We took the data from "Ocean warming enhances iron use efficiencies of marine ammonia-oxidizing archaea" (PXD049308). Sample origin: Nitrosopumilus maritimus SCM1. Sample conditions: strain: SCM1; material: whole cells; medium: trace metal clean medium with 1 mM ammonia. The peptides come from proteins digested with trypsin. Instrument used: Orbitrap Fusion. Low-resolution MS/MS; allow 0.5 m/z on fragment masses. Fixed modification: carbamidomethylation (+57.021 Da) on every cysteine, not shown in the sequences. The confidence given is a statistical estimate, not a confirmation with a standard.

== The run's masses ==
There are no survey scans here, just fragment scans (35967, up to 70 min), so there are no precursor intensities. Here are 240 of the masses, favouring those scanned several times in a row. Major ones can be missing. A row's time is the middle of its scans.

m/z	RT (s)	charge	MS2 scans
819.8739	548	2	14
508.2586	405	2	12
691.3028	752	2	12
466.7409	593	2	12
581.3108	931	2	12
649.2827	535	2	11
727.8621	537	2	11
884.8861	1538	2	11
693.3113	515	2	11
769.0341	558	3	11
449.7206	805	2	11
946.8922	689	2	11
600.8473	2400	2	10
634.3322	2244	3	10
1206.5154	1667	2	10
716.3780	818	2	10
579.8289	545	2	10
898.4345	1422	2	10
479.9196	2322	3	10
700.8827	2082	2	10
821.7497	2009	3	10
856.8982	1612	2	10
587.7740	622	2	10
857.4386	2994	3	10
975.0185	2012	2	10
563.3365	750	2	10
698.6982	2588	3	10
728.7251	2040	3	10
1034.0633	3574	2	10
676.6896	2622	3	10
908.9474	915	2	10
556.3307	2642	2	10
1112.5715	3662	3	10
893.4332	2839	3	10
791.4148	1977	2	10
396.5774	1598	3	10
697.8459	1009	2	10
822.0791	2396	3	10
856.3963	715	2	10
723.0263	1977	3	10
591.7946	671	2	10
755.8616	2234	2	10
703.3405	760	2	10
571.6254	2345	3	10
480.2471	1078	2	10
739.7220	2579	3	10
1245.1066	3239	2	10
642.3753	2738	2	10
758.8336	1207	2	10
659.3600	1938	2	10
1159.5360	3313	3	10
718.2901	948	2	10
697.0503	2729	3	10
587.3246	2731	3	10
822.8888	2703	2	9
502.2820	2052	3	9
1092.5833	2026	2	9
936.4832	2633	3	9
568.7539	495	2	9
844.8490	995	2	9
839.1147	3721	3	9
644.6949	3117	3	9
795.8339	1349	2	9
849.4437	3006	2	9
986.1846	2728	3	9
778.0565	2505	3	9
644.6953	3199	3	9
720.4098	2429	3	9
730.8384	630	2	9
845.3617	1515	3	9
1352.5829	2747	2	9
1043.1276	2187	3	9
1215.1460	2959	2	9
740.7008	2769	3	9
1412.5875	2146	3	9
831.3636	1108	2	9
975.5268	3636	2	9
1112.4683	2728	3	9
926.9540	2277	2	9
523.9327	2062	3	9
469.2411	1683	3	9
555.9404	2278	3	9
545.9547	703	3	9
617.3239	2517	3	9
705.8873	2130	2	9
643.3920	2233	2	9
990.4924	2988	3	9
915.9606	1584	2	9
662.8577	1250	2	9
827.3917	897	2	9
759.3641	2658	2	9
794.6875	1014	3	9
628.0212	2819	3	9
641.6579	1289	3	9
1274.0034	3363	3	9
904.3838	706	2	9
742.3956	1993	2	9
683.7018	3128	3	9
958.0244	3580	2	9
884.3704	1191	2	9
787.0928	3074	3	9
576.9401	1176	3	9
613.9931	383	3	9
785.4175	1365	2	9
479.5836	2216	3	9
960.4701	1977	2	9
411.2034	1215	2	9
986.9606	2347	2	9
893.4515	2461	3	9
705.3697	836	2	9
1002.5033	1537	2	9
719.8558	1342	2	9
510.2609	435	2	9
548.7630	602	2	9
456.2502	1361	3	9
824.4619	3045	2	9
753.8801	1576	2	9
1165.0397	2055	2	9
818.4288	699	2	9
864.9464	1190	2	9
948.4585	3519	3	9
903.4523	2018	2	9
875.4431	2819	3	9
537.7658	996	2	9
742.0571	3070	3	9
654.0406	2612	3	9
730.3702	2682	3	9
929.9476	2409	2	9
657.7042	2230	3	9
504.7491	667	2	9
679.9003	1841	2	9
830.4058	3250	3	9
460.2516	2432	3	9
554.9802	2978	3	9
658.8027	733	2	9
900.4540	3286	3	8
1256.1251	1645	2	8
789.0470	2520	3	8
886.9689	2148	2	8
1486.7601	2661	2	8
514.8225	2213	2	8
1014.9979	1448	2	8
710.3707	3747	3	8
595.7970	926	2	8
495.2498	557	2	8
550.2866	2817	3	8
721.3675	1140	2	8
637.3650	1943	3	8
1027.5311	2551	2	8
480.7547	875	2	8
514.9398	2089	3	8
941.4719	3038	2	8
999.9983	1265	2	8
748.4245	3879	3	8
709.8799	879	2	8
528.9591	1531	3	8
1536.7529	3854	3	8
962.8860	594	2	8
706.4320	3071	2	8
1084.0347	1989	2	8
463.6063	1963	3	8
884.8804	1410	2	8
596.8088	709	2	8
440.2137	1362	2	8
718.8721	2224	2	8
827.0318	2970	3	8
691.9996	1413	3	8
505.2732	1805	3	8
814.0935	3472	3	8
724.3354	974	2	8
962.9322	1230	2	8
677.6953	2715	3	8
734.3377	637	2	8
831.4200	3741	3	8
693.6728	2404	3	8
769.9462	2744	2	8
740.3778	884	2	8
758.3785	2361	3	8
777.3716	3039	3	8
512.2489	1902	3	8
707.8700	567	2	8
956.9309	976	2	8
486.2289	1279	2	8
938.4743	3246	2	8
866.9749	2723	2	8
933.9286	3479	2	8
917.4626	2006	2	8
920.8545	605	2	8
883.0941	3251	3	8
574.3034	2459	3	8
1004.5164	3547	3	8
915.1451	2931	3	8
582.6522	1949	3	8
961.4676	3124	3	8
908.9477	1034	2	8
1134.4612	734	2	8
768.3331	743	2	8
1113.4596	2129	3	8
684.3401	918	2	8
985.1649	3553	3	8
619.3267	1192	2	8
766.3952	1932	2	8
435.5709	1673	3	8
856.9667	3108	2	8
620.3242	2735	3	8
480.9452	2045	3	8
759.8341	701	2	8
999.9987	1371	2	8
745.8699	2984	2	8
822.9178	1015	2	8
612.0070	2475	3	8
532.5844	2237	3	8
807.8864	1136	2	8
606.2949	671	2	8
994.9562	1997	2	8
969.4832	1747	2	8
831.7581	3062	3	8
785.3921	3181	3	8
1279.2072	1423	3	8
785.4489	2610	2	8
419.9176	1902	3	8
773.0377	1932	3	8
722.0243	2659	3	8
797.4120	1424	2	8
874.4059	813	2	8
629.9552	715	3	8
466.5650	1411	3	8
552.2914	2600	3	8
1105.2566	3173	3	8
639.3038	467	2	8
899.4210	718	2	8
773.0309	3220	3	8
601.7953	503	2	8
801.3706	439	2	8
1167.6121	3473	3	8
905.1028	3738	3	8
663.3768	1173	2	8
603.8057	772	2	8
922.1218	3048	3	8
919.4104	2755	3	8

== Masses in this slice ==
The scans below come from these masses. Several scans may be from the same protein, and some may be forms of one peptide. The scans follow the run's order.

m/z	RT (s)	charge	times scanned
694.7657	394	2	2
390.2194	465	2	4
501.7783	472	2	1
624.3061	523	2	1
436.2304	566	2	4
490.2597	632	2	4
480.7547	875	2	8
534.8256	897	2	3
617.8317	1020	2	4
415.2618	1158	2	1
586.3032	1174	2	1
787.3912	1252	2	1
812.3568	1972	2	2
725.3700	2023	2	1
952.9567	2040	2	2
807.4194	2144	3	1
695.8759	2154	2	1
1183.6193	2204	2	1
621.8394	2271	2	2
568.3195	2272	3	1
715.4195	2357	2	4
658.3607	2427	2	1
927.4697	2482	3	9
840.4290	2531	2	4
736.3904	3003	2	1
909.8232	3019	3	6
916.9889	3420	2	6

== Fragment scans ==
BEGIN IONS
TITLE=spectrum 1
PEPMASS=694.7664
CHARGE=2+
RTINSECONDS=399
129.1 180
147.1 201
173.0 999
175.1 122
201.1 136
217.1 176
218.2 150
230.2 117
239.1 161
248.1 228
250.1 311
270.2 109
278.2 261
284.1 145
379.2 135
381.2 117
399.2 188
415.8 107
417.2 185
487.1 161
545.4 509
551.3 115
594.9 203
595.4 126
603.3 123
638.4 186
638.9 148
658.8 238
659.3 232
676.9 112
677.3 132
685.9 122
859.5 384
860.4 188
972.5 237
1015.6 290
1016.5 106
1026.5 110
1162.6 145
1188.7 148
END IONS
Peak annotations:
y2 +GP 173.0
b2 +NY 278.2
b3 +T 379.2
y3-NH3 284.1
y6-NH3 659.3
a2 250.1
p-H2O++ 685.9
Ranked matches: {"NYTCSSCNTQGP": "90%"}
Source protein: Small zinc finger protein HVO-2753-like zinc-binding pocket domain-containing protein (Nmar_1221, A9A5W2)

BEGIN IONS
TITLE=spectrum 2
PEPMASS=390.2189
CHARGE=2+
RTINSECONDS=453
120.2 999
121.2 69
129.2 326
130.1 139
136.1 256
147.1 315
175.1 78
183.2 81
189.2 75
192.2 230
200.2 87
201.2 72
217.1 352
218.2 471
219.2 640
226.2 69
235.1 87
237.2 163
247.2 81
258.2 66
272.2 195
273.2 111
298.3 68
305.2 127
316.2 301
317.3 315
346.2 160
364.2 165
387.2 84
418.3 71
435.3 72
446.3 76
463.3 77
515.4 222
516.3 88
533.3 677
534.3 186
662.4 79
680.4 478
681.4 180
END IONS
Peak annotations:
y1 +K 147.1
y2 +A 218.2
y3 +V 317.3
y4 +E 446.3
y5 +S 533.3
y6 +F 680.4
b2 +VF 247.2
b4 +SE 463.3
y1-H2O 129.2
y2-H2O 200.2
y5-H2O 515.4
y5-H2O++ 258.2
y6-H2O 662.4
b3-H2O 316.2
a2 219.2
a4 435.3
F immonium 120.2
y5 iso1 534.3
y6 iso1 681.4
Ranked matches: {"VFSEVAK": "99%"}
Source protein: 2-isopropylmalate synthase (Nmar_1070, A9A4I8)

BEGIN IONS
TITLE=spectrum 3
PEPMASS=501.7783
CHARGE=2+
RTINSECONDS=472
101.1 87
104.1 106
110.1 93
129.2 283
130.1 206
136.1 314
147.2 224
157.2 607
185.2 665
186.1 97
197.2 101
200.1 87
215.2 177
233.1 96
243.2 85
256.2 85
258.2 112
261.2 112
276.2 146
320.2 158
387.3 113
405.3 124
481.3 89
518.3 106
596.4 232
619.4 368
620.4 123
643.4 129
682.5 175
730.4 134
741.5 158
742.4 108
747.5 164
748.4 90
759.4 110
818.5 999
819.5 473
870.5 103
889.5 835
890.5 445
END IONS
Peak annotations:
y1 +K 147.2
y2 +E 276.2
y3 +E 405.3
y4 +L 518.3
y5 +T 619.4
y6 +Q 747.5
y7 +A 818.5
y8 +A 889.5
b2 +IA 185.2
b3 +A 256.2
y1-H2O 129.2
y2-H2O 258.2
y3-H2O 387.3
y6-NH3 730.4
a2 157.2
y5 iso1 620.4
y6 iso1 748.4
y7 iso1 819.5
y8 iso1 890.5
Ranked matches: {"IAAQTLEEK": "99%"}
Source protein: Glycosyltransferase (Nmar_0047, A9A538)

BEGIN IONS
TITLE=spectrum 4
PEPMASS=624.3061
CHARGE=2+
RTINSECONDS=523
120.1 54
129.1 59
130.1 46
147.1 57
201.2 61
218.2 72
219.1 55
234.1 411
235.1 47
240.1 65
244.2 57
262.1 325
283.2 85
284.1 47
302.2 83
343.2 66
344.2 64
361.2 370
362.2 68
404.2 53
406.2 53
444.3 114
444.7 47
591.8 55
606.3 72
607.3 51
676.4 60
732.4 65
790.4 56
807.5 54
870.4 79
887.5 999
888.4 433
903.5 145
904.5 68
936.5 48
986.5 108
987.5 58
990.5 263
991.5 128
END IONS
Peak annotations:
y1 +K 147.1
y2 +A 218.2
y7 676.4
y8 +N 790.4
y9 +P 887.5
y9++ 444.3
y10 +V 986.5
b2 +NF 262.1
b3 +V 361.2
y1-H2O 129.1
y2-NH3 201.2
y9-NH3 870.4
b2-H2O 244.2
b3-H2O 343.2
a2 234.1
F immonium 120.1
b3 iso1 362.2
y9 iso1 888.4
y10 iso1 987.5
Ranked matches: {"NFVPNGAENSAK": "99%"}
Source protein: Glycosyltransferase (Nmar_0047, A9A538)

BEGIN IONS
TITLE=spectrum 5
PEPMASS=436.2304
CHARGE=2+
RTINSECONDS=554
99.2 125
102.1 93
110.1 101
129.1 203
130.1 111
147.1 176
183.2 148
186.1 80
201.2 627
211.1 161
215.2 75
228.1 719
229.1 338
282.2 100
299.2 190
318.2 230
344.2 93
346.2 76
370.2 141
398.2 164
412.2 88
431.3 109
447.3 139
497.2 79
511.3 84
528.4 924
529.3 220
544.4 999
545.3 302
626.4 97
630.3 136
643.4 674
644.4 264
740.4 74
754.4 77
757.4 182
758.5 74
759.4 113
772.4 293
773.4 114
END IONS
Peak annotations:
y1 +K 147.1
y3 +GN 318.2
y4 +L 431.3
y5 +P 528.4
y6 +D 643.4
y7 +E 772.4
b3 +VED 344.2
y1-H2O 129.1
y5-NH3 511.3
y6-NH3 626.4
y7-H2O 754.4
b2-H2O 211.1
a2 201.2
y5 iso1 529.3
y6 iso1 644.4
y7 iso1 773.4
Ranked matches: {"VEDPLGNK": "99%"}
Source protein: 2-isopropylmalate synthase (Nmar_1070, A9A4I8)

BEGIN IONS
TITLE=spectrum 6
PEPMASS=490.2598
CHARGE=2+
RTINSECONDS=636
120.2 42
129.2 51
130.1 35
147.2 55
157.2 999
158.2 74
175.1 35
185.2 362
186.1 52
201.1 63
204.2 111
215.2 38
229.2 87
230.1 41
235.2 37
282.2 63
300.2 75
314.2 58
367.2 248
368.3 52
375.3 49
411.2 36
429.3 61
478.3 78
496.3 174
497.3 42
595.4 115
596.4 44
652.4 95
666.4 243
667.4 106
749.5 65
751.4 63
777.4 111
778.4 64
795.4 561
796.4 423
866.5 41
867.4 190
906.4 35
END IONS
Peak annotations:
y1 +K 147.2
y2 +G 204.2
y3 +Y 367.2
y4 +E 496.3
y5 +V 595.4
y6 +A 666.4
y7 +E 795.4
b2 +AI 185.2
b3 +E 314.2
y1-H2O 129.2
y4-H2O 478.3
y7-H2O 777.4
a2 157.2
y4 iso1 497.3
y6 iso1 667.4
Ranked matches: {"AIEAVEYGK": "99%"}
Source protein: 2-isopropylmalate synthase (Nmar_1070, A9A4I8)

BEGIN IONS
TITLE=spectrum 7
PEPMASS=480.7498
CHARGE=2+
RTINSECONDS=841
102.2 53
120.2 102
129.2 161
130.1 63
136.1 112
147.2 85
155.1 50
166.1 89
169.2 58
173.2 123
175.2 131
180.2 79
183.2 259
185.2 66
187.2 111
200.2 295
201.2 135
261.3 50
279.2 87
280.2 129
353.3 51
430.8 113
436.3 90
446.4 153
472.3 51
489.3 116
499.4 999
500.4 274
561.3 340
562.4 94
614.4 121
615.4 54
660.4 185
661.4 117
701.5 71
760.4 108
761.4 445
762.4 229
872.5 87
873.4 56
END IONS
Peak annotations:
y1 +R 175.2
y4 +PNL 499.4
y5 +D 614.4
y6 +F 761.4
b2 +AQ 200.2
y7-NH3 872.5
y7-H2O++ 436.3
b2-NH3 183.2
F immonium 120.2
y4 iso1 500.4
y5 iso1 615.4
y6 iso1 762.4
y7-NH3 iso1 873.4
Ranked matches: {"AQFDPNLR": "99%"}
Source protein: Creatininase (Nmar_0222, A9A2Z0)

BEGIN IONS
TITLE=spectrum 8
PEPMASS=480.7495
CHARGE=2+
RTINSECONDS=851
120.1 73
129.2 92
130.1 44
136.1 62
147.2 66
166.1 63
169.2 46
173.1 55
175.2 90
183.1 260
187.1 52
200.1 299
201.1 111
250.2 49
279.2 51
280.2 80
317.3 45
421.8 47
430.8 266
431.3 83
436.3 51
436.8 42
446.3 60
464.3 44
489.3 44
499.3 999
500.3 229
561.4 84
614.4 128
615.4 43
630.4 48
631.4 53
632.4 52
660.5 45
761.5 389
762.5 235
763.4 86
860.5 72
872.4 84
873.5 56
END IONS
The same precursor as scan 7 and at about the same time. Recurring here: scan 7's b2, y1, y4, y5 and y6.
Peak annotations:
y1 +R 175.2
y4 +PNL 499.3
y4++ 250.2
y5 +D 614.4
y6 +F 761.5
b2 +AQ 200.1
y7-NH3 872.4
y7-H2O++ 436.3
b2-NH3 183.1
F immonium 120.1
y4 iso1 500.3
y5 iso1 615.4
y6 iso1 762.5
y7-NH3 iso1 873.5
Ranked matches: {"AQFDPNLR": "99%"}
Source protein: Creatininase (Nmar_0222, A9A2Z0)

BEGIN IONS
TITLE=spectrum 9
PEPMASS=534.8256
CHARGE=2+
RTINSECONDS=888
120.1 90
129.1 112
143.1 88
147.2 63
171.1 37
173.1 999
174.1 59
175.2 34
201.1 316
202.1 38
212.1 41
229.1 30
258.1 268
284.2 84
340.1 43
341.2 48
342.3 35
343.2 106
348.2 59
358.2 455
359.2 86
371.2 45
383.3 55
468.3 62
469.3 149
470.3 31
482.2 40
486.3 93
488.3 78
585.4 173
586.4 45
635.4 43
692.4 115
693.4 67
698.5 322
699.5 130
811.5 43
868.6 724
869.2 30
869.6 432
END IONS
Peak annotations:
y1 +K 147.2
y3 +PN 358.2
y4 +Q 486.3
y5 +V 585.4
y6 +I 698.5
y7 +I 811.5
y8 +G 868.6
b2 +TV 201.1
b3 +G 258.1
b4 +I 371.2
y1-H2O 129.1
y3-H2O 340.1
y3-NH3 341.2
y4-H2O 468.3
y4-NH3 469.3
a2 173.1
a4 343.2
y3 iso1 359.2
y4-NH3 iso1 470.3
y5 iso1 586.4
y6 iso1 699.5
Ranked matches: {"TVGIIVQPNK": "99%"}
Source protein: 2-isopropylmalate synthase (Nmar_1070, A9A4I8)

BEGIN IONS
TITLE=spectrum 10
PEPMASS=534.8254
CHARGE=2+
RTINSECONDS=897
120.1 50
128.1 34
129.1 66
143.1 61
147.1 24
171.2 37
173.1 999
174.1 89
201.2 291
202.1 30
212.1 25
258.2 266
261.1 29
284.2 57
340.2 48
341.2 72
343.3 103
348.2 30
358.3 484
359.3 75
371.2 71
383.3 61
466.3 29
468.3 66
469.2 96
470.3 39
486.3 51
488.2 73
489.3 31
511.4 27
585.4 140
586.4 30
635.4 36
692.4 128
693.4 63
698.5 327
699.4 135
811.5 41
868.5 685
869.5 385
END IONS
The same precursor as scan 9 and at about the same time. Recurring here: scan 9's b4, y1, y3, y4, y5, y6, y7 and y8.
Peak annotations:
y1 +K 147.1
y2 +N 261.1
y3 +P 358.3
y4 +Q 486.3
y5 +V 585.4
y6 +I 698.5
y7 +I 811.5
y8 +G 868.5
b2 +TV 201.2
b3 +G 258.2
b4 +I 371.2
y1-H2O 129.1
y3-H2O 340.2
y3-NH3 341.2
y4-H2O 468.3
y4-NH3 469.2
b5-H2O 466.3
a2 173.1
a4 343.3
y3 iso1 359.3
y4-NH3 iso1 470.3
y5 iso1 586.4
y6 iso1 699.4
y8 iso1 869.5
Ranked matches: {"TVGIIVQPNK": "99%"}
Source protein: 2-isopropylmalate synthase (Nmar_1070, A9A4I8)

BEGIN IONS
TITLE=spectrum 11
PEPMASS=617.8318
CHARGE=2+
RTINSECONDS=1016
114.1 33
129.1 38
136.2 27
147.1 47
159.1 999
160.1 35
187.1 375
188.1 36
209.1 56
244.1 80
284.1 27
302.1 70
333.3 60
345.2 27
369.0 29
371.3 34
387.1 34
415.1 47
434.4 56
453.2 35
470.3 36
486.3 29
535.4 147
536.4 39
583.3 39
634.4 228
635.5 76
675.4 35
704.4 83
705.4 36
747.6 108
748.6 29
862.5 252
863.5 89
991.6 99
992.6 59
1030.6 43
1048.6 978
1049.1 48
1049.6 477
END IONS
Peak annotations:
y1 +K 147.1
y3 +SV 333.3
y4 +T 434.4
y5 +T 535.4
y6 +V 634.4
y7 +I 747.6
y8 +D 862.5
y9 +E 991.6
y10 +G 1048.6
b2 +SV 187.1
b3 +G 244.1
y1-H2O 129.1
y10-H2O 1030.6
b5-H2O 470.3
b6-H2O 583.3
a2 159.1
a4 345.2
y5 iso1 536.4
y6 iso1 635.5
y7 iso1 748.6
y8 iso1 863.5
y9 iso1 992.6
Ranked matches: {"SVGEDIVTTSVK": "99%"}
Source protein: 2-isopropylmalate synthase (Nmar_1070, A9A4I8)

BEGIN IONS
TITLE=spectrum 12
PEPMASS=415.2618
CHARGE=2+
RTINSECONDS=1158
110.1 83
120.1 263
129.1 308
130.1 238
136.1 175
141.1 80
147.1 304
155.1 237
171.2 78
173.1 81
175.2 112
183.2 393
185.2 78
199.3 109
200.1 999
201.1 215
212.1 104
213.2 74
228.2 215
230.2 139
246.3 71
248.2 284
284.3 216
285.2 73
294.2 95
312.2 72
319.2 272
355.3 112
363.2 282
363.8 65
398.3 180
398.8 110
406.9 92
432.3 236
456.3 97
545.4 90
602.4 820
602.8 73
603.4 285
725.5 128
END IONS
Peak annotations:
y1 +K 147.1
y2 +T 248.2
y3 +A 319.2
y4 +L 432.3
y5 +I 545.4
y6 +G 602.4
b2 +NL 228.2
b3 +G 285.2
b4 +I 398.3
y1-H2O 129.1
y2-H2O 230.2
a2 200.1
Ranked matches: {"NLGILATK": "99%"}
Source protein: Glycosyltransferase (Nmar_0047, A9A538)

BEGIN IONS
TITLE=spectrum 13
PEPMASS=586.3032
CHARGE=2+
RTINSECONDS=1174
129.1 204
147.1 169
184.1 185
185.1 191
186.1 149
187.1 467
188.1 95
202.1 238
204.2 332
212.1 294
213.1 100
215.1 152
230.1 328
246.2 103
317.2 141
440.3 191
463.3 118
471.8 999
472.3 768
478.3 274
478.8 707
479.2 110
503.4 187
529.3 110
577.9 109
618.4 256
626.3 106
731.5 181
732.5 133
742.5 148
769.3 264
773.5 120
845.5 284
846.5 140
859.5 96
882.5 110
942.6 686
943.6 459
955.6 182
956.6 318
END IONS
Peak annotations:
y1 +K 147.1
y2 +G 204.2
y3 +I 317.2
y5 +SV 503.4
y6 +D 618.4
y7 +I 731.5
y8 +N 845.5
y9 +P 942.6
y9++ 471.8
y10++ +D 529.3
b2 +ND 230.1
y1-H2O 129.1
y2-NH3 187.1
b2-H2O 212.1
a2 202.1
y8 iso1 846.5
y9 iso1 943.6
Ranked matches: {"NDPNIDSVIGK": "99%"}
Source protein: Glycosyltransferase (Nmar_0047, A9A538)

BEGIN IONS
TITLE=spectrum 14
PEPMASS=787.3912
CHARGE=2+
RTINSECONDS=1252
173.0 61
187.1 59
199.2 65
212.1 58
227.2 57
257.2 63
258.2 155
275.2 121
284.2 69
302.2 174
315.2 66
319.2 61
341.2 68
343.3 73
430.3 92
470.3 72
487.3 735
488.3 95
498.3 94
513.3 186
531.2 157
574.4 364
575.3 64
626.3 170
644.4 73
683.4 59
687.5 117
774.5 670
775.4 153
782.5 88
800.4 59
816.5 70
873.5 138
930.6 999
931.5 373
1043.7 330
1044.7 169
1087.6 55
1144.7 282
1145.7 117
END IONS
Peak annotations:
y2 +QK 275.2
y4 +PD 487.3
y5 +S 574.4
y6 +L 687.5
y7 +S 774.5
y8 +V 873.5
y9 +G 930.6
y10 +L 1043.7
y11 +T 1144.7
b2 +DG 173.0
b3 +E 302.2
b4 +Q 430.3
b5 +T 531.2
b6 +L 644.4
b8 +GV 800.4
b11 +SLS 1087.6
y2-H2O 257.2
y2-NH3 258.2
y4-NH3 470.3
b3-H2O 284.2
b5-H2O 513.3
b6-H2O 626.3
b7-H2O 683.4
b8-H2O 782.5
y4 iso1 488.3
y5 iso1 575.3
y7 iso1 775.4
y9 iso1 931.5
y10 iso1 1044.7
y11 iso1 1145.7
Ranked matches: {"DGEQTLGVSLSPDQK": "99%"}
Source protein: 2-isopropylmalate synthase (Nmar_1070, A9A4I8)

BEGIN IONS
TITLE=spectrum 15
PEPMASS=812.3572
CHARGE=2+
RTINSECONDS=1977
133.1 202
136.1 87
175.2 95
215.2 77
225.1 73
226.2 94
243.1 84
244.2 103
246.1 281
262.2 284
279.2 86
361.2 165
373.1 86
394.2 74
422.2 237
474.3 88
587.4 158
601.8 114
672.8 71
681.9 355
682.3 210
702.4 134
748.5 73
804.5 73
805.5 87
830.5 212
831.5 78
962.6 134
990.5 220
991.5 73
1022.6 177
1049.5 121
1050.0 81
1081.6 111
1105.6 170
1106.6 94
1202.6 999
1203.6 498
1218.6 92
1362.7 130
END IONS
Peak annotations:
y1 +R 175.2
y2 +W 361.2
y3 +I 474.3
y4 +L 587.4
y5 +D 702.4
y7 +GA 830.5
y8 +C 990.5
y9 +D 1105.6
y10 +P 1202.6
y10++ 601.8
y11 +C 1362.7
y11++ 681.9
b2 +FN 262.2
b3 +C 422.2
y11-H2O++ 672.8
b2-H2O 244.2
a3 394.2
y7 iso1 831.5
y8 iso1 991.5
y9 iso1 1106.6
y10 iso1 1203.6
Ranked matches: {"FNCPDCGADLIWR": "99%"}
Source protein: Small zinc finger protein HVO-2753-like zinc-binding pocket domain-containing protein (Nmar_1221, A9A5W2)

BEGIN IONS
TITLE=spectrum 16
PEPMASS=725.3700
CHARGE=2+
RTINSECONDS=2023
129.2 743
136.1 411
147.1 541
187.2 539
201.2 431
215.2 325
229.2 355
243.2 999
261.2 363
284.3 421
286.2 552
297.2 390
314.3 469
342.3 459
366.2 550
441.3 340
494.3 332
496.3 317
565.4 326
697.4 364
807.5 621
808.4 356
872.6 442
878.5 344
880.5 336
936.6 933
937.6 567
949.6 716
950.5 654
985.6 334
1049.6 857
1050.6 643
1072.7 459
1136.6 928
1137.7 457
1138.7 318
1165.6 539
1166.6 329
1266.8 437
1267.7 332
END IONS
Peak annotations:
y1 +K 147.1
y5 565.4
y7 +EL 807.5
y8 +E 936.6
y9 +L 1049.6
y10 +S 1136.6
b2 +AG 129.2
b3 +N 243.2
b4 +A 314.3
b4-NH3 297.2
b6-H2O 496.3
a3 215.2
a4 286.2
y7 iso1 808.4
y8 iso1 937.6
y9 iso1 1050.6
y10 iso1 1137.7
Ranked matches: {"AGNASLEELSM(+15.99)ALK": "99%"}
Source protein: 2-isopropylmalate synthase (Nmar_1070, A9A4I8)

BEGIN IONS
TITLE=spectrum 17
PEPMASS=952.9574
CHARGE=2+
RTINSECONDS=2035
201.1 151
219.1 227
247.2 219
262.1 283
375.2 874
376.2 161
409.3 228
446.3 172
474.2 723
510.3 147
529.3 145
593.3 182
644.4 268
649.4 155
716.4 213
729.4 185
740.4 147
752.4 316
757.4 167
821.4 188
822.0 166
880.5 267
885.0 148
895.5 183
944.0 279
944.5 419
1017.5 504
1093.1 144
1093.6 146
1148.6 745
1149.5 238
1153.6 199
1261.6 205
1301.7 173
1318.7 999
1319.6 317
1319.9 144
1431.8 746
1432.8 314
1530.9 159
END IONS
Peak annotations:
y2 +DK 262.1
y3 +F 409.3
y4 +T 510.3
y7 +GAN 752.4
y8 +Q 880.5
y9 +H 1017.5
y10 +M 1148.6
y11 +I 1261.6
y12 +G 1318.7
y13 +L 1431.8
y13++ 716.4
y14 +V 1530.9
y16++ +MQ 895.5
b2 +DM 247.2
b3 +Q 375.2
b4 +V 474.2
b6 +LG 644.4
b7 +I 757.4
b10 +MHQ 1153.6
y12-NH3 1301.7
b7-NH3 740.4
a2 219.1
a4 446.3
p-H2O++ 944.0
b3 iso1 376.2
y10 iso1 1149.5
y12 iso1 1319.6
y13 iso1 1432.8
Ranked matches: {"DMQVLGIMHQGANTFDK": "99%"}
Source protein: ArnR1-like winged helix-turn-helix domain-containing protein (Nmar_0824, A9A5K9)

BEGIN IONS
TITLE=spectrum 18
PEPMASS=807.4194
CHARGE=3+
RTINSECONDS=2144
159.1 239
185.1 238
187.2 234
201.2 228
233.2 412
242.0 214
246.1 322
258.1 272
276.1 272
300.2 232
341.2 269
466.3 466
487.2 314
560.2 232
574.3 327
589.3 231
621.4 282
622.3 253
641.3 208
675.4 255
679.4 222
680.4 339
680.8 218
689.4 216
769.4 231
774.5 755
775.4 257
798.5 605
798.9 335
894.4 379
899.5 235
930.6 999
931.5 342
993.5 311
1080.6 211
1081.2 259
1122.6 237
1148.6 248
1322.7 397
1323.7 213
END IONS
Against scan 14, the neutral mass is about 846.47 Da heavier. Recurring here: scan 14's y4, y5, y7 and y9. Shifted by that mass: that scan's b3 to 1148.6 (b10 here).
Peak annotations:
y4 487.2
y5 +S 574.3
y7 +SL 774.5
y9 +GV 930.6
y20++ 1080.6
b10 1148.6
b12++ +QT 689.4
y2-NH3 258.1
b12-H2O++ 680.4
a2 233.2
y7 iso1 775.4
y9 iso1 931.5
Ranked matches: {"IFDTTLRDGEQTLGVSLSPDQK": "90%"}
Source protein: 2-isopropylmalate synthase (Nmar_1070, A9A4I8)

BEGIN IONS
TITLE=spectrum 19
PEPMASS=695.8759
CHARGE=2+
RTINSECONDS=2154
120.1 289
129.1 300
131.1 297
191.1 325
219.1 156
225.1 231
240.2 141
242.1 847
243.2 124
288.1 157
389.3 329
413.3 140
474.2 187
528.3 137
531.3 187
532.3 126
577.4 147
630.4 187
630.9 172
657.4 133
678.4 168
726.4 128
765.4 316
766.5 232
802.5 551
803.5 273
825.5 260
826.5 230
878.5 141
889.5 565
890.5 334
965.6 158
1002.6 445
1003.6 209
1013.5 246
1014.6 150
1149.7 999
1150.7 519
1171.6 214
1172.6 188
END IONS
Peak annotations:
y5 577.4
y7 +PQ 802.5
y8 +S 889.5
y9 +L 1002.6
y10 +F 1149.7
b2 +IQ 242.1
b3 +F 389.3
y1-H2O 129.1
y11-H2O++ 630.4
b2-NH3 225.1
F immonium 120.1
y7 iso1 803.5
y8 iso1 890.5
y9 iso1 1003.6
y10 iso1 1150.7
Ranked matches: {"IQFLSPQMIEGK": "90%"}
Source protein: Coenzyme A biosynthesis bifunctional protein CoaBC (coaBC, A9A2U0)

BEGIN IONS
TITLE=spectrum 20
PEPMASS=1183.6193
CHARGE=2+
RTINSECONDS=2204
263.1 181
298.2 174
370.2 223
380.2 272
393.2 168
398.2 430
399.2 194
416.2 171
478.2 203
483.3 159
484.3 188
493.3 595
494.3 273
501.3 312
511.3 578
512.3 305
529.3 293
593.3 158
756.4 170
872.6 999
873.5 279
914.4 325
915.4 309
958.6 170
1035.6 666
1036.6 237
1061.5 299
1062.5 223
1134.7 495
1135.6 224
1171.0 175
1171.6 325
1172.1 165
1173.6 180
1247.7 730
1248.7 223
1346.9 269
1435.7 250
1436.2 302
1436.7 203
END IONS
Peak annotations:
y9 872.6
y10 +Y 1035.6
y11 +V 1134.7
y12 +I 1247.7
y13 +V 1346.9
y9 iso1 873.5
y10 iso1 1036.6
y11 iso1 1135.6
y12 iso1 1248.7
Ranked matches: {"LADYNQSDLVIVYPATANTLGK": "60%"}
Source protein: Coenzyme A biosynthesis bifunctional protein CoaBC (coaBC, A9A2U0), if the peptide is right

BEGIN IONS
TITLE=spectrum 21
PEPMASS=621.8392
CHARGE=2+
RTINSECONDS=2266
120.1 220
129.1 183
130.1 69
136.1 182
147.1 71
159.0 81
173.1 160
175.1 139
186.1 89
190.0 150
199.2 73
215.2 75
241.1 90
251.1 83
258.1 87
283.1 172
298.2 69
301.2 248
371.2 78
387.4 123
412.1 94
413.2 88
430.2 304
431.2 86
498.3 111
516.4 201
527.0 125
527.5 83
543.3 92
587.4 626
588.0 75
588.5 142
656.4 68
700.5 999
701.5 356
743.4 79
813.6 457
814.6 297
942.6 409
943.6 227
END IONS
Peak annotations:
y1 +R 175.1
y3 +IV 387.4
y4 +E 516.4
y5 +A 587.4
y6 +L 700.5
y7 +I 813.6
y8 +E 942.6
b2 +DG 173.1
b3 +Q 301.2
b4 +E 430.2
b5 +I 543.3
b6 +L 656.4
y4-H2O 498.3
y9-H2O++ 527.0
b3-H2O 283.1
b4-H2O 412.1
b4 iso1 431.2
y6 iso1 701.5
y7 iso1 814.6
y8 iso1 943.6
Ranked matches: {"DGQEILAEIVR": "99%"}
Source protein: Creatininase (Nmar_0222, A9A2Z0)

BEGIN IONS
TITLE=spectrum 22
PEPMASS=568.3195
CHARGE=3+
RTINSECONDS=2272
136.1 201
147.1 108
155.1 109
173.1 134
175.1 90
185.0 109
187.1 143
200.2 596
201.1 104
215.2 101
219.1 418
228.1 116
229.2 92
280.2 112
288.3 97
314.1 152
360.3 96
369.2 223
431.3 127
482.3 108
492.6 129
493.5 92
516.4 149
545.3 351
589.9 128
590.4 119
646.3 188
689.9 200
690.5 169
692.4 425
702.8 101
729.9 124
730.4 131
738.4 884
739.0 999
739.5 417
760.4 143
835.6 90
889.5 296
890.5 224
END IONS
Peak annotations:
y1 +R 175.1
y4++ +FRP 288.3
y8++ 516.4
y9++ +F 589.9
y10++ +L 646.3
y11++ +S 689.9
y12++ +P 738.4
b2 +NI 228.1
a2 200.2
Ranked matches: {"NIPSLFITNQFRPR": "99%"}
Source protein: Glycosyltransferase (Nmar_0047, A9A538)

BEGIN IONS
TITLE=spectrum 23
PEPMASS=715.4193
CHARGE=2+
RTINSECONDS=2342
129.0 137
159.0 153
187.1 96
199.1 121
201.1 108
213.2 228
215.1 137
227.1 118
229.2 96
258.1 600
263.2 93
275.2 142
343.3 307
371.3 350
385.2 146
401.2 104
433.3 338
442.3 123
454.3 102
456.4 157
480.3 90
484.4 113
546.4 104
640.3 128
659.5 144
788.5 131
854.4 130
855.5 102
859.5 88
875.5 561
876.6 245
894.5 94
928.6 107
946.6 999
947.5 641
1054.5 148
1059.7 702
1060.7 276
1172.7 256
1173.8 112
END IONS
Peak annotations:
y3 +GAK 275.2
y5 +SA 433.3
y6 +I 546.4
y7 +L 659.5
y8 +E 788.5
y9 +S 875.5
y10 +A 946.6
y11 +L 1059.7
y12 +L 1172.7
b2 +TG 159.0
b3 +V 258.1
b4 +L 371.3
b5 +L 484.4
y2-NH3 201.1
y10-H2O 928.6
a4 343.3
a5 456.4
y9 iso1 876.6
y10 iso1 947.5
y11 iso1 1060.7
y12 iso1 1173.8
Ranked matches: {"TGVLLASELISAGAK": "99%"}
Source protein: Coenzyme A biosynthesis bifunctional protein CoaBC (coaBC, A9A2U0)

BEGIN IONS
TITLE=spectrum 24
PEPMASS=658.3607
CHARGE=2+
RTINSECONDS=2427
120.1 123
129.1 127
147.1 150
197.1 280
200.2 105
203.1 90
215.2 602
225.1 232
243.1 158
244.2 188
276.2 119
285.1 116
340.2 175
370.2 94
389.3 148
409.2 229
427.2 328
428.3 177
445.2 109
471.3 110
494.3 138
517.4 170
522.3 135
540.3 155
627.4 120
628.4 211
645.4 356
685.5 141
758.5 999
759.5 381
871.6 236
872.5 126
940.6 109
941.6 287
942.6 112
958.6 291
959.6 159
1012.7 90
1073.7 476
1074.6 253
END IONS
Peak annotations:
y1 +K 147.1
y2 +E 276.2
y3 +L 389.3
y4 +Q 517.4
y5 +Q 645.4
y6 +L 758.5
y7 +I 871.6
y8 +S 958.6
y9 +D 1073.7
b2 +EL 243.1
b4 +DS 445.2
y1-H2O 129.1
y5-H2O 627.4
y5-NH3 628.4
y8-H2O 940.6
b2-H2O 225.1
b3-H2O 340.2
b4-H2O 427.2
b5-H2O 540.3
a2 215.2
y6 iso1 759.5
y7 iso1 872.5
y8 iso1 959.6
y9 iso1 1074.6
Ranked matches: {"ELDSILQQLEK": "99%"}
Source protein: ArnR1-like winged helix-turn-helix domain-containing protein (Nmar_0824, A9A5K9)

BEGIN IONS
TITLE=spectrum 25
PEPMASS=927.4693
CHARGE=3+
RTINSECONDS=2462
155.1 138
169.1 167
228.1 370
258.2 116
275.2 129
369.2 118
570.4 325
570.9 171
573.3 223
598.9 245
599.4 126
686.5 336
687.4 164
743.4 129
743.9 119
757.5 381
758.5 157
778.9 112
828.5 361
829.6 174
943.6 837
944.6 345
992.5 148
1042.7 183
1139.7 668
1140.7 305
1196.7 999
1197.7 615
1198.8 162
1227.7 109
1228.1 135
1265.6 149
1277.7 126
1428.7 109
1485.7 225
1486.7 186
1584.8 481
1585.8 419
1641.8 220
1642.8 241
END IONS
Peak annotations:
y2 +QK 275.2
y5 +NAI 573.3
y6 +L 686.5
y7 +A 757.5
y8 +A 828.5
y9 +D 943.6
y10 +V 1042.7
y11 +P 1139.7
y11++ 570.4
y12 +G 1196.7
y12++ 598.9
y24++ 1227.7
b2 +LN 228.1
b9 992.5
b12 +GTD 1265.6
b13 +Y 1428.7
b14 +G 1485.7
b14++ 743.4
b15 +V 1584.8
b16 +G 1641.8
y2-NH3 258.2
y6 iso1 687.4
y8 iso1 829.6
y9 iso1 944.6
y11 iso1 1140.7
y12 iso1 1197.7
b14 iso1 1486.7
b15 iso1 1585.8
b16 iso1 1642.8
Ranked matches: {"LNVDGQDHIGTDYGVGPVDAALNAIQK": "99%"}
Source protein: 2-isopropylmalate synthase (Nmar_1070, A9A4I8)

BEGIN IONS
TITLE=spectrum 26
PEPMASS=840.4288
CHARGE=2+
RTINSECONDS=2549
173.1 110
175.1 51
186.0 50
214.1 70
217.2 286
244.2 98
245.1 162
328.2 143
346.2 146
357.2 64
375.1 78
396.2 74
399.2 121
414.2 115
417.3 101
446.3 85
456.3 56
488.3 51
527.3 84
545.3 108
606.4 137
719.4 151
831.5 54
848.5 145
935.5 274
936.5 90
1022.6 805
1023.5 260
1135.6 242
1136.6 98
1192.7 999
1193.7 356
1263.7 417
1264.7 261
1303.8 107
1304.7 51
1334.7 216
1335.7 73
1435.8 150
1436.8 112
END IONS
Peak annotations:
y1 +R 175.1
y4 +GLT 446.3
y5 +C 606.4
y6 +I 719.4
y7 +E 848.5
y8 +S 935.5
y9 +S 1022.6
y10 +L 1135.6
y11 +G 1192.7
y12 +A 1263.7
y13 +A 1334.7
y14 +T 1435.8
b2 +MI 245.1
b3 +T 346.2
b4 +A 417.3
b5 +A 488.3
b6 +G 545.3
b3-H2O 328.2
b4-H2O 399.2
b6-H2O 527.3
a2 217.2
y8 iso1 936.5
y9 iso1 1023.5
y10 iso1 1136.6
y11 iso1 1193.7
y12 iso1 1264.7
y13 iso1 1335.7
y14 iso1 1436.8
Ranked matches: {"MITAAGLSSEICGLTR": "99%"}
Source protein: 2-isopropylmalate synthase (Nmar_1070, A9A4I8)

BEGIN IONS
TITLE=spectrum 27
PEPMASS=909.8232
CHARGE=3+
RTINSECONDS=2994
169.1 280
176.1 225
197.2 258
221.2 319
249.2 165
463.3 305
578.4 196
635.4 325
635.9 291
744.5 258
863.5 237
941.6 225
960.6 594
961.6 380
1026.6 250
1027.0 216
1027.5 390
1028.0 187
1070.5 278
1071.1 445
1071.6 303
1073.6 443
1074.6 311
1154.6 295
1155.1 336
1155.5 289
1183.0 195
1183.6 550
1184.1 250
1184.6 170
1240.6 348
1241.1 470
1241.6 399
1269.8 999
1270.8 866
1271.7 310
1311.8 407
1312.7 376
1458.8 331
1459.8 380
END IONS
Peak annotations:
y7 744.5
y9 +SE 960.6
y10 +I 1073.6
y12 +PV 1269.8
y12++ 635.4
b9 941.6
b11 +IE 1183.6
b13 +AG 1311.8
b14 +F 1458.8
b24++ 1241.6
a10 1026.6
y9 iso1 961.6
y10 iso1 1074.6
y12 iso1 1270.8
b13 iso1 1312.7
Ranked matches: {"KLDELGVDAIEAGFPVISEGELQAVK": "90%"}
Source protein: 2-isopropylmalate synthase (Nmar_1070, A9A4I8)

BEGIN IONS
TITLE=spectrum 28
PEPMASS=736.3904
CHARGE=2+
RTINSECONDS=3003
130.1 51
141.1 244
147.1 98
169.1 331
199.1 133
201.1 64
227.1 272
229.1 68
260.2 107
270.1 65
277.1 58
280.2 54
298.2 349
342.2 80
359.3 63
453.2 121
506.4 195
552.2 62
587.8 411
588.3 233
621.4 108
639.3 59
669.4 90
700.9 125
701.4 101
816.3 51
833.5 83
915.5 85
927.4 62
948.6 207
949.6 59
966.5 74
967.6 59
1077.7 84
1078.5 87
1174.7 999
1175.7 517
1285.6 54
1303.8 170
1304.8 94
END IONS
Peak annotations:
y1 +K 147.1
y2 +L 260.2
y3 +V 359.3
y4 +F 506.4
y5 +D 621.4
y7 +VL 833.5
y8 +D 948.6
y9 +E 1077.7
y10 +P 1174.7
y10++ 587.8
y11 +E 1303.8
y12++ +P 700.9
b2 +AP 169.1
b3 +E 298.2
b6 +PED 639.3
b9 +VLD 966.5
y1-NH3 130.1
y3-NH3 342.2
y11-H2O 1285.6
b3-H2O 280.2
a2 141.1
a3 270.1
y8 iso1 949.6
y10 iso1 1175.7
y11 iso1 1304.8
Ranked matches: {"APEPEDVLDFVLK": "99%"}
Source protein: Coenzyme A biosynthesis bifunctional protein CoaBC (coaBC, A9A2U0)

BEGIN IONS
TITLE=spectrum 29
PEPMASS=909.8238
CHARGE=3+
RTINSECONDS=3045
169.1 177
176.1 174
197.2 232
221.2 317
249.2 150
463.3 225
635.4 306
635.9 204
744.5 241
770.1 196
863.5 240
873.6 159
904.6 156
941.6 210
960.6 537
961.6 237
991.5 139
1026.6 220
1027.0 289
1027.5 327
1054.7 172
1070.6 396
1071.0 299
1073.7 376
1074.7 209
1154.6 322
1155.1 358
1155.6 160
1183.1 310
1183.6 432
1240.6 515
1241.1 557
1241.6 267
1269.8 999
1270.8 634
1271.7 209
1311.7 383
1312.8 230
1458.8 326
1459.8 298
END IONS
Same precursor as scan 27. Recurring here: scan 27's b11, b13, b14, y7, y9, y10, y12 and y12++.
Peak annotations:
y7 744.5
y8 +E 873.6
y9 +S 960.6
y10 +I 1073.7
y12 +PV 1269.8
y12++ 635.4
b9 941.6
b10 +I 1054.7
b11 +E 1183.6
b13 +AG 1311.7
b14 +F 1458.8
a10 1026.6
y9 iso1 961.6
y10 iso1 1074.7
y12 iso1 1270.8
b13 iso1 1312.8
b14 iso1 1459.8
Ranked matches: {"KLDELGVDAIEAGFPVISEGELQAVK": "90%"}
Source protein: 2-isopropylmalate synthase (Nmar_1070, A9A4I8)

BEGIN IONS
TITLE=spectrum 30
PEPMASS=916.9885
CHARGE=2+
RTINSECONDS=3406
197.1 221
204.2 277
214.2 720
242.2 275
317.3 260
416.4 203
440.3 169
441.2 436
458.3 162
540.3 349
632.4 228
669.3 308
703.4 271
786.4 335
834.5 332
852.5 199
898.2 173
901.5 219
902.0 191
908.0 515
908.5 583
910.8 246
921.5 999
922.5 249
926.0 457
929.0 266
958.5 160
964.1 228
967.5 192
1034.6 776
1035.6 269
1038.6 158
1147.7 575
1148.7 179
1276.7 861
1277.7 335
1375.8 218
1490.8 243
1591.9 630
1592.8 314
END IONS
Peak annotations:
y2 +GK 204.2
y3 +L 317.3
y4 +V 416.4
y6 +SE 632.4
y7 +A 703.4
y8 +M 834.5
y9 +S 921.5
y10 +L 1034.6
y11 +L 1147.7
y12 +E 1276.7
y13 +V 1375.8
y14 +D 1490.8
y15 +T 1591.9
b2 +QI 242.2
b4 +TD 458.3
b4-H2O 440.3
b4-NH3 441.2
b5-NH3 540.3
b6-NH3 669.3
a2 214.2
p-H2O++ 908.0
y9 iso1 922.5
y10 iso1 1035.6
y11 iso1 1148.7
y12 iso1 1277.7
y15 iso1 1592.8
Ranked matches: {"QITDVELLSMASEVLGK": "99%"}
Source protein: 2-isopropylmalate synthase (Nmar_1070, A9A4I8)

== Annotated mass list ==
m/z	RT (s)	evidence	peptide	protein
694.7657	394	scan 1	NYTCSSCNTQGP	Small zinc finger protein HVO-2753-like zinc-binding pocket domain-containing protein (A9A5W2)
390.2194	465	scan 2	VFSEVAK	2-isopropylmalate synthase (A9A4I8)
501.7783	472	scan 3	IAAQTLEEK	Glycosyltransferase (A9A538)
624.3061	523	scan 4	NFVPNGAENSAK	Glycosyltransferase (A9A538)
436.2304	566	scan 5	VEDPLGNK	2-isopropylmalate synthase (A9A4I8)
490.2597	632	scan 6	AIEAVEYGK	2-isopropylmalate synthase (A9A4I8)
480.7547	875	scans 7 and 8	AQFDPNLR	Creatininase (A9A2Z0)
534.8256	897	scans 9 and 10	TVGIIVQPNK	2-isopropylmalate synthase (A9A4I8)
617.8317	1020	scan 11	SVGEDIVTTSVK	2-isopropylmalate synthase (A9A4I8)
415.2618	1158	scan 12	NLGILATK	Glycosyltransferase (A9A538)
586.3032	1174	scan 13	NDPNIDSVIGK	Glycosyltransferase (A9A538)
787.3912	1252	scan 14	DGEQTLGVSLSPDQK	2-isopropylmalate synthase (A9A4I8)
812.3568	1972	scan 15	FNCPDCGADLIWR	Small zinc finger protein HVO-2753-like zinc-binding pocket domain-containing protein (A9A5W2)
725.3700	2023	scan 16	AGNASLEELSM(+15.99)ALK	2-isopropylmalate synthase (A9A4I8)
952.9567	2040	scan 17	DMQVLGIMHQGANTFDK	ArnR1-like winged helix-turn-helix domain-containing protein (A9A5K9)
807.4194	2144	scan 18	IFDTTLRDGEQTLGVSLSPDQK	2-isopropylmalate synthase (A9A4I8)
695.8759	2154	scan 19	IQFLSPQMIEGK	coaBC
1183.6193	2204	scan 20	LADYNQSDLVIVYPATANTLGK (uncertain)	coaBC, if the peptide is right
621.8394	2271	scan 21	DGQEILAEIVR	Creatininase (A9A2Z0)
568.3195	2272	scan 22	NIPSLFITNQFRPR	Glycosyltransferase (A9A538)
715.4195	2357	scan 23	TGVLLASELISAGAK	coaBC
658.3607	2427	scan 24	ELDSILQQLEK	ArnR1-like winged helix-turn-helix domain-containing protein (A9A5K9)
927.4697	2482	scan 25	LNVDGQDHIGTDYGVGPVDAALNAIQK	2-isopropylmalate synthase (A9A4I8)
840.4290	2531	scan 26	MITAAGLSSEICGLTR	2-isopropylmalate synthase (A9A4I8)
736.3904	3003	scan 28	APEPEDVLDFVLK	coaBC
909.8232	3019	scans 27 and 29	KLDELGVDAIEAGFPVISEGELQAVK	2-isopropylmalate synthase (A9A4I8)
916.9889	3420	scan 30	QITDVELLSMASEVLGK	2-isopropylmalate synthase (A9A4I8)

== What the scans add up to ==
- Scans 1 and 15: 2 peptides of Small zinc finger protein HVO-2753-like zinc-binding pocket domain-containing protein (Nmar_1221, A9A5W2). These scans cover residues 9-21 and 31-42 of its 42 residues.
- Scans 2, 5, 6, 9, 10, 11, 14, 16, 18, 25, 26, 27, 29 and 30: 12 peptides of 2-isopropylmalate synthase (Nmar_1070, A9A4I8). These scans cover residues 6-27, 33-74, 117-125, 149-155, 227-240, 267-276, 359-375, 403-429, 461-468 and 473-484 of its 505 residues.
- Scans 3, 4, 12, 13 and 22: 5 peptides of Glycosyltransferase (Nmar_0047, A9A538). These scans cover residues 132-145, 265-275, 355-362 and 390-410 of its 411 residues.
- Scans 7, 8 and 21: 2 peptides of Creatininase (Nmar_0222, A9A2Z0). These scans cover residues 6-13 and 215-225 of its 240 residues.
- Scans 17 and 24: 2 peptides of ArnR1-like winged helix-turn-helix domain-containing protein (Nmar_0824, A9A5K9). These scans cover residues 7-23 and 34-44 of its 75 residues.
- Scans 19, 23 and 28: 3 peptides of Coenzyme A biosynthesis bifunctional protein CoaBC (coaBC, A9A2U0). These scans cover residues 165-176, 179-191 and 229-243 of its 414 residues. Scan 20 may belong here too.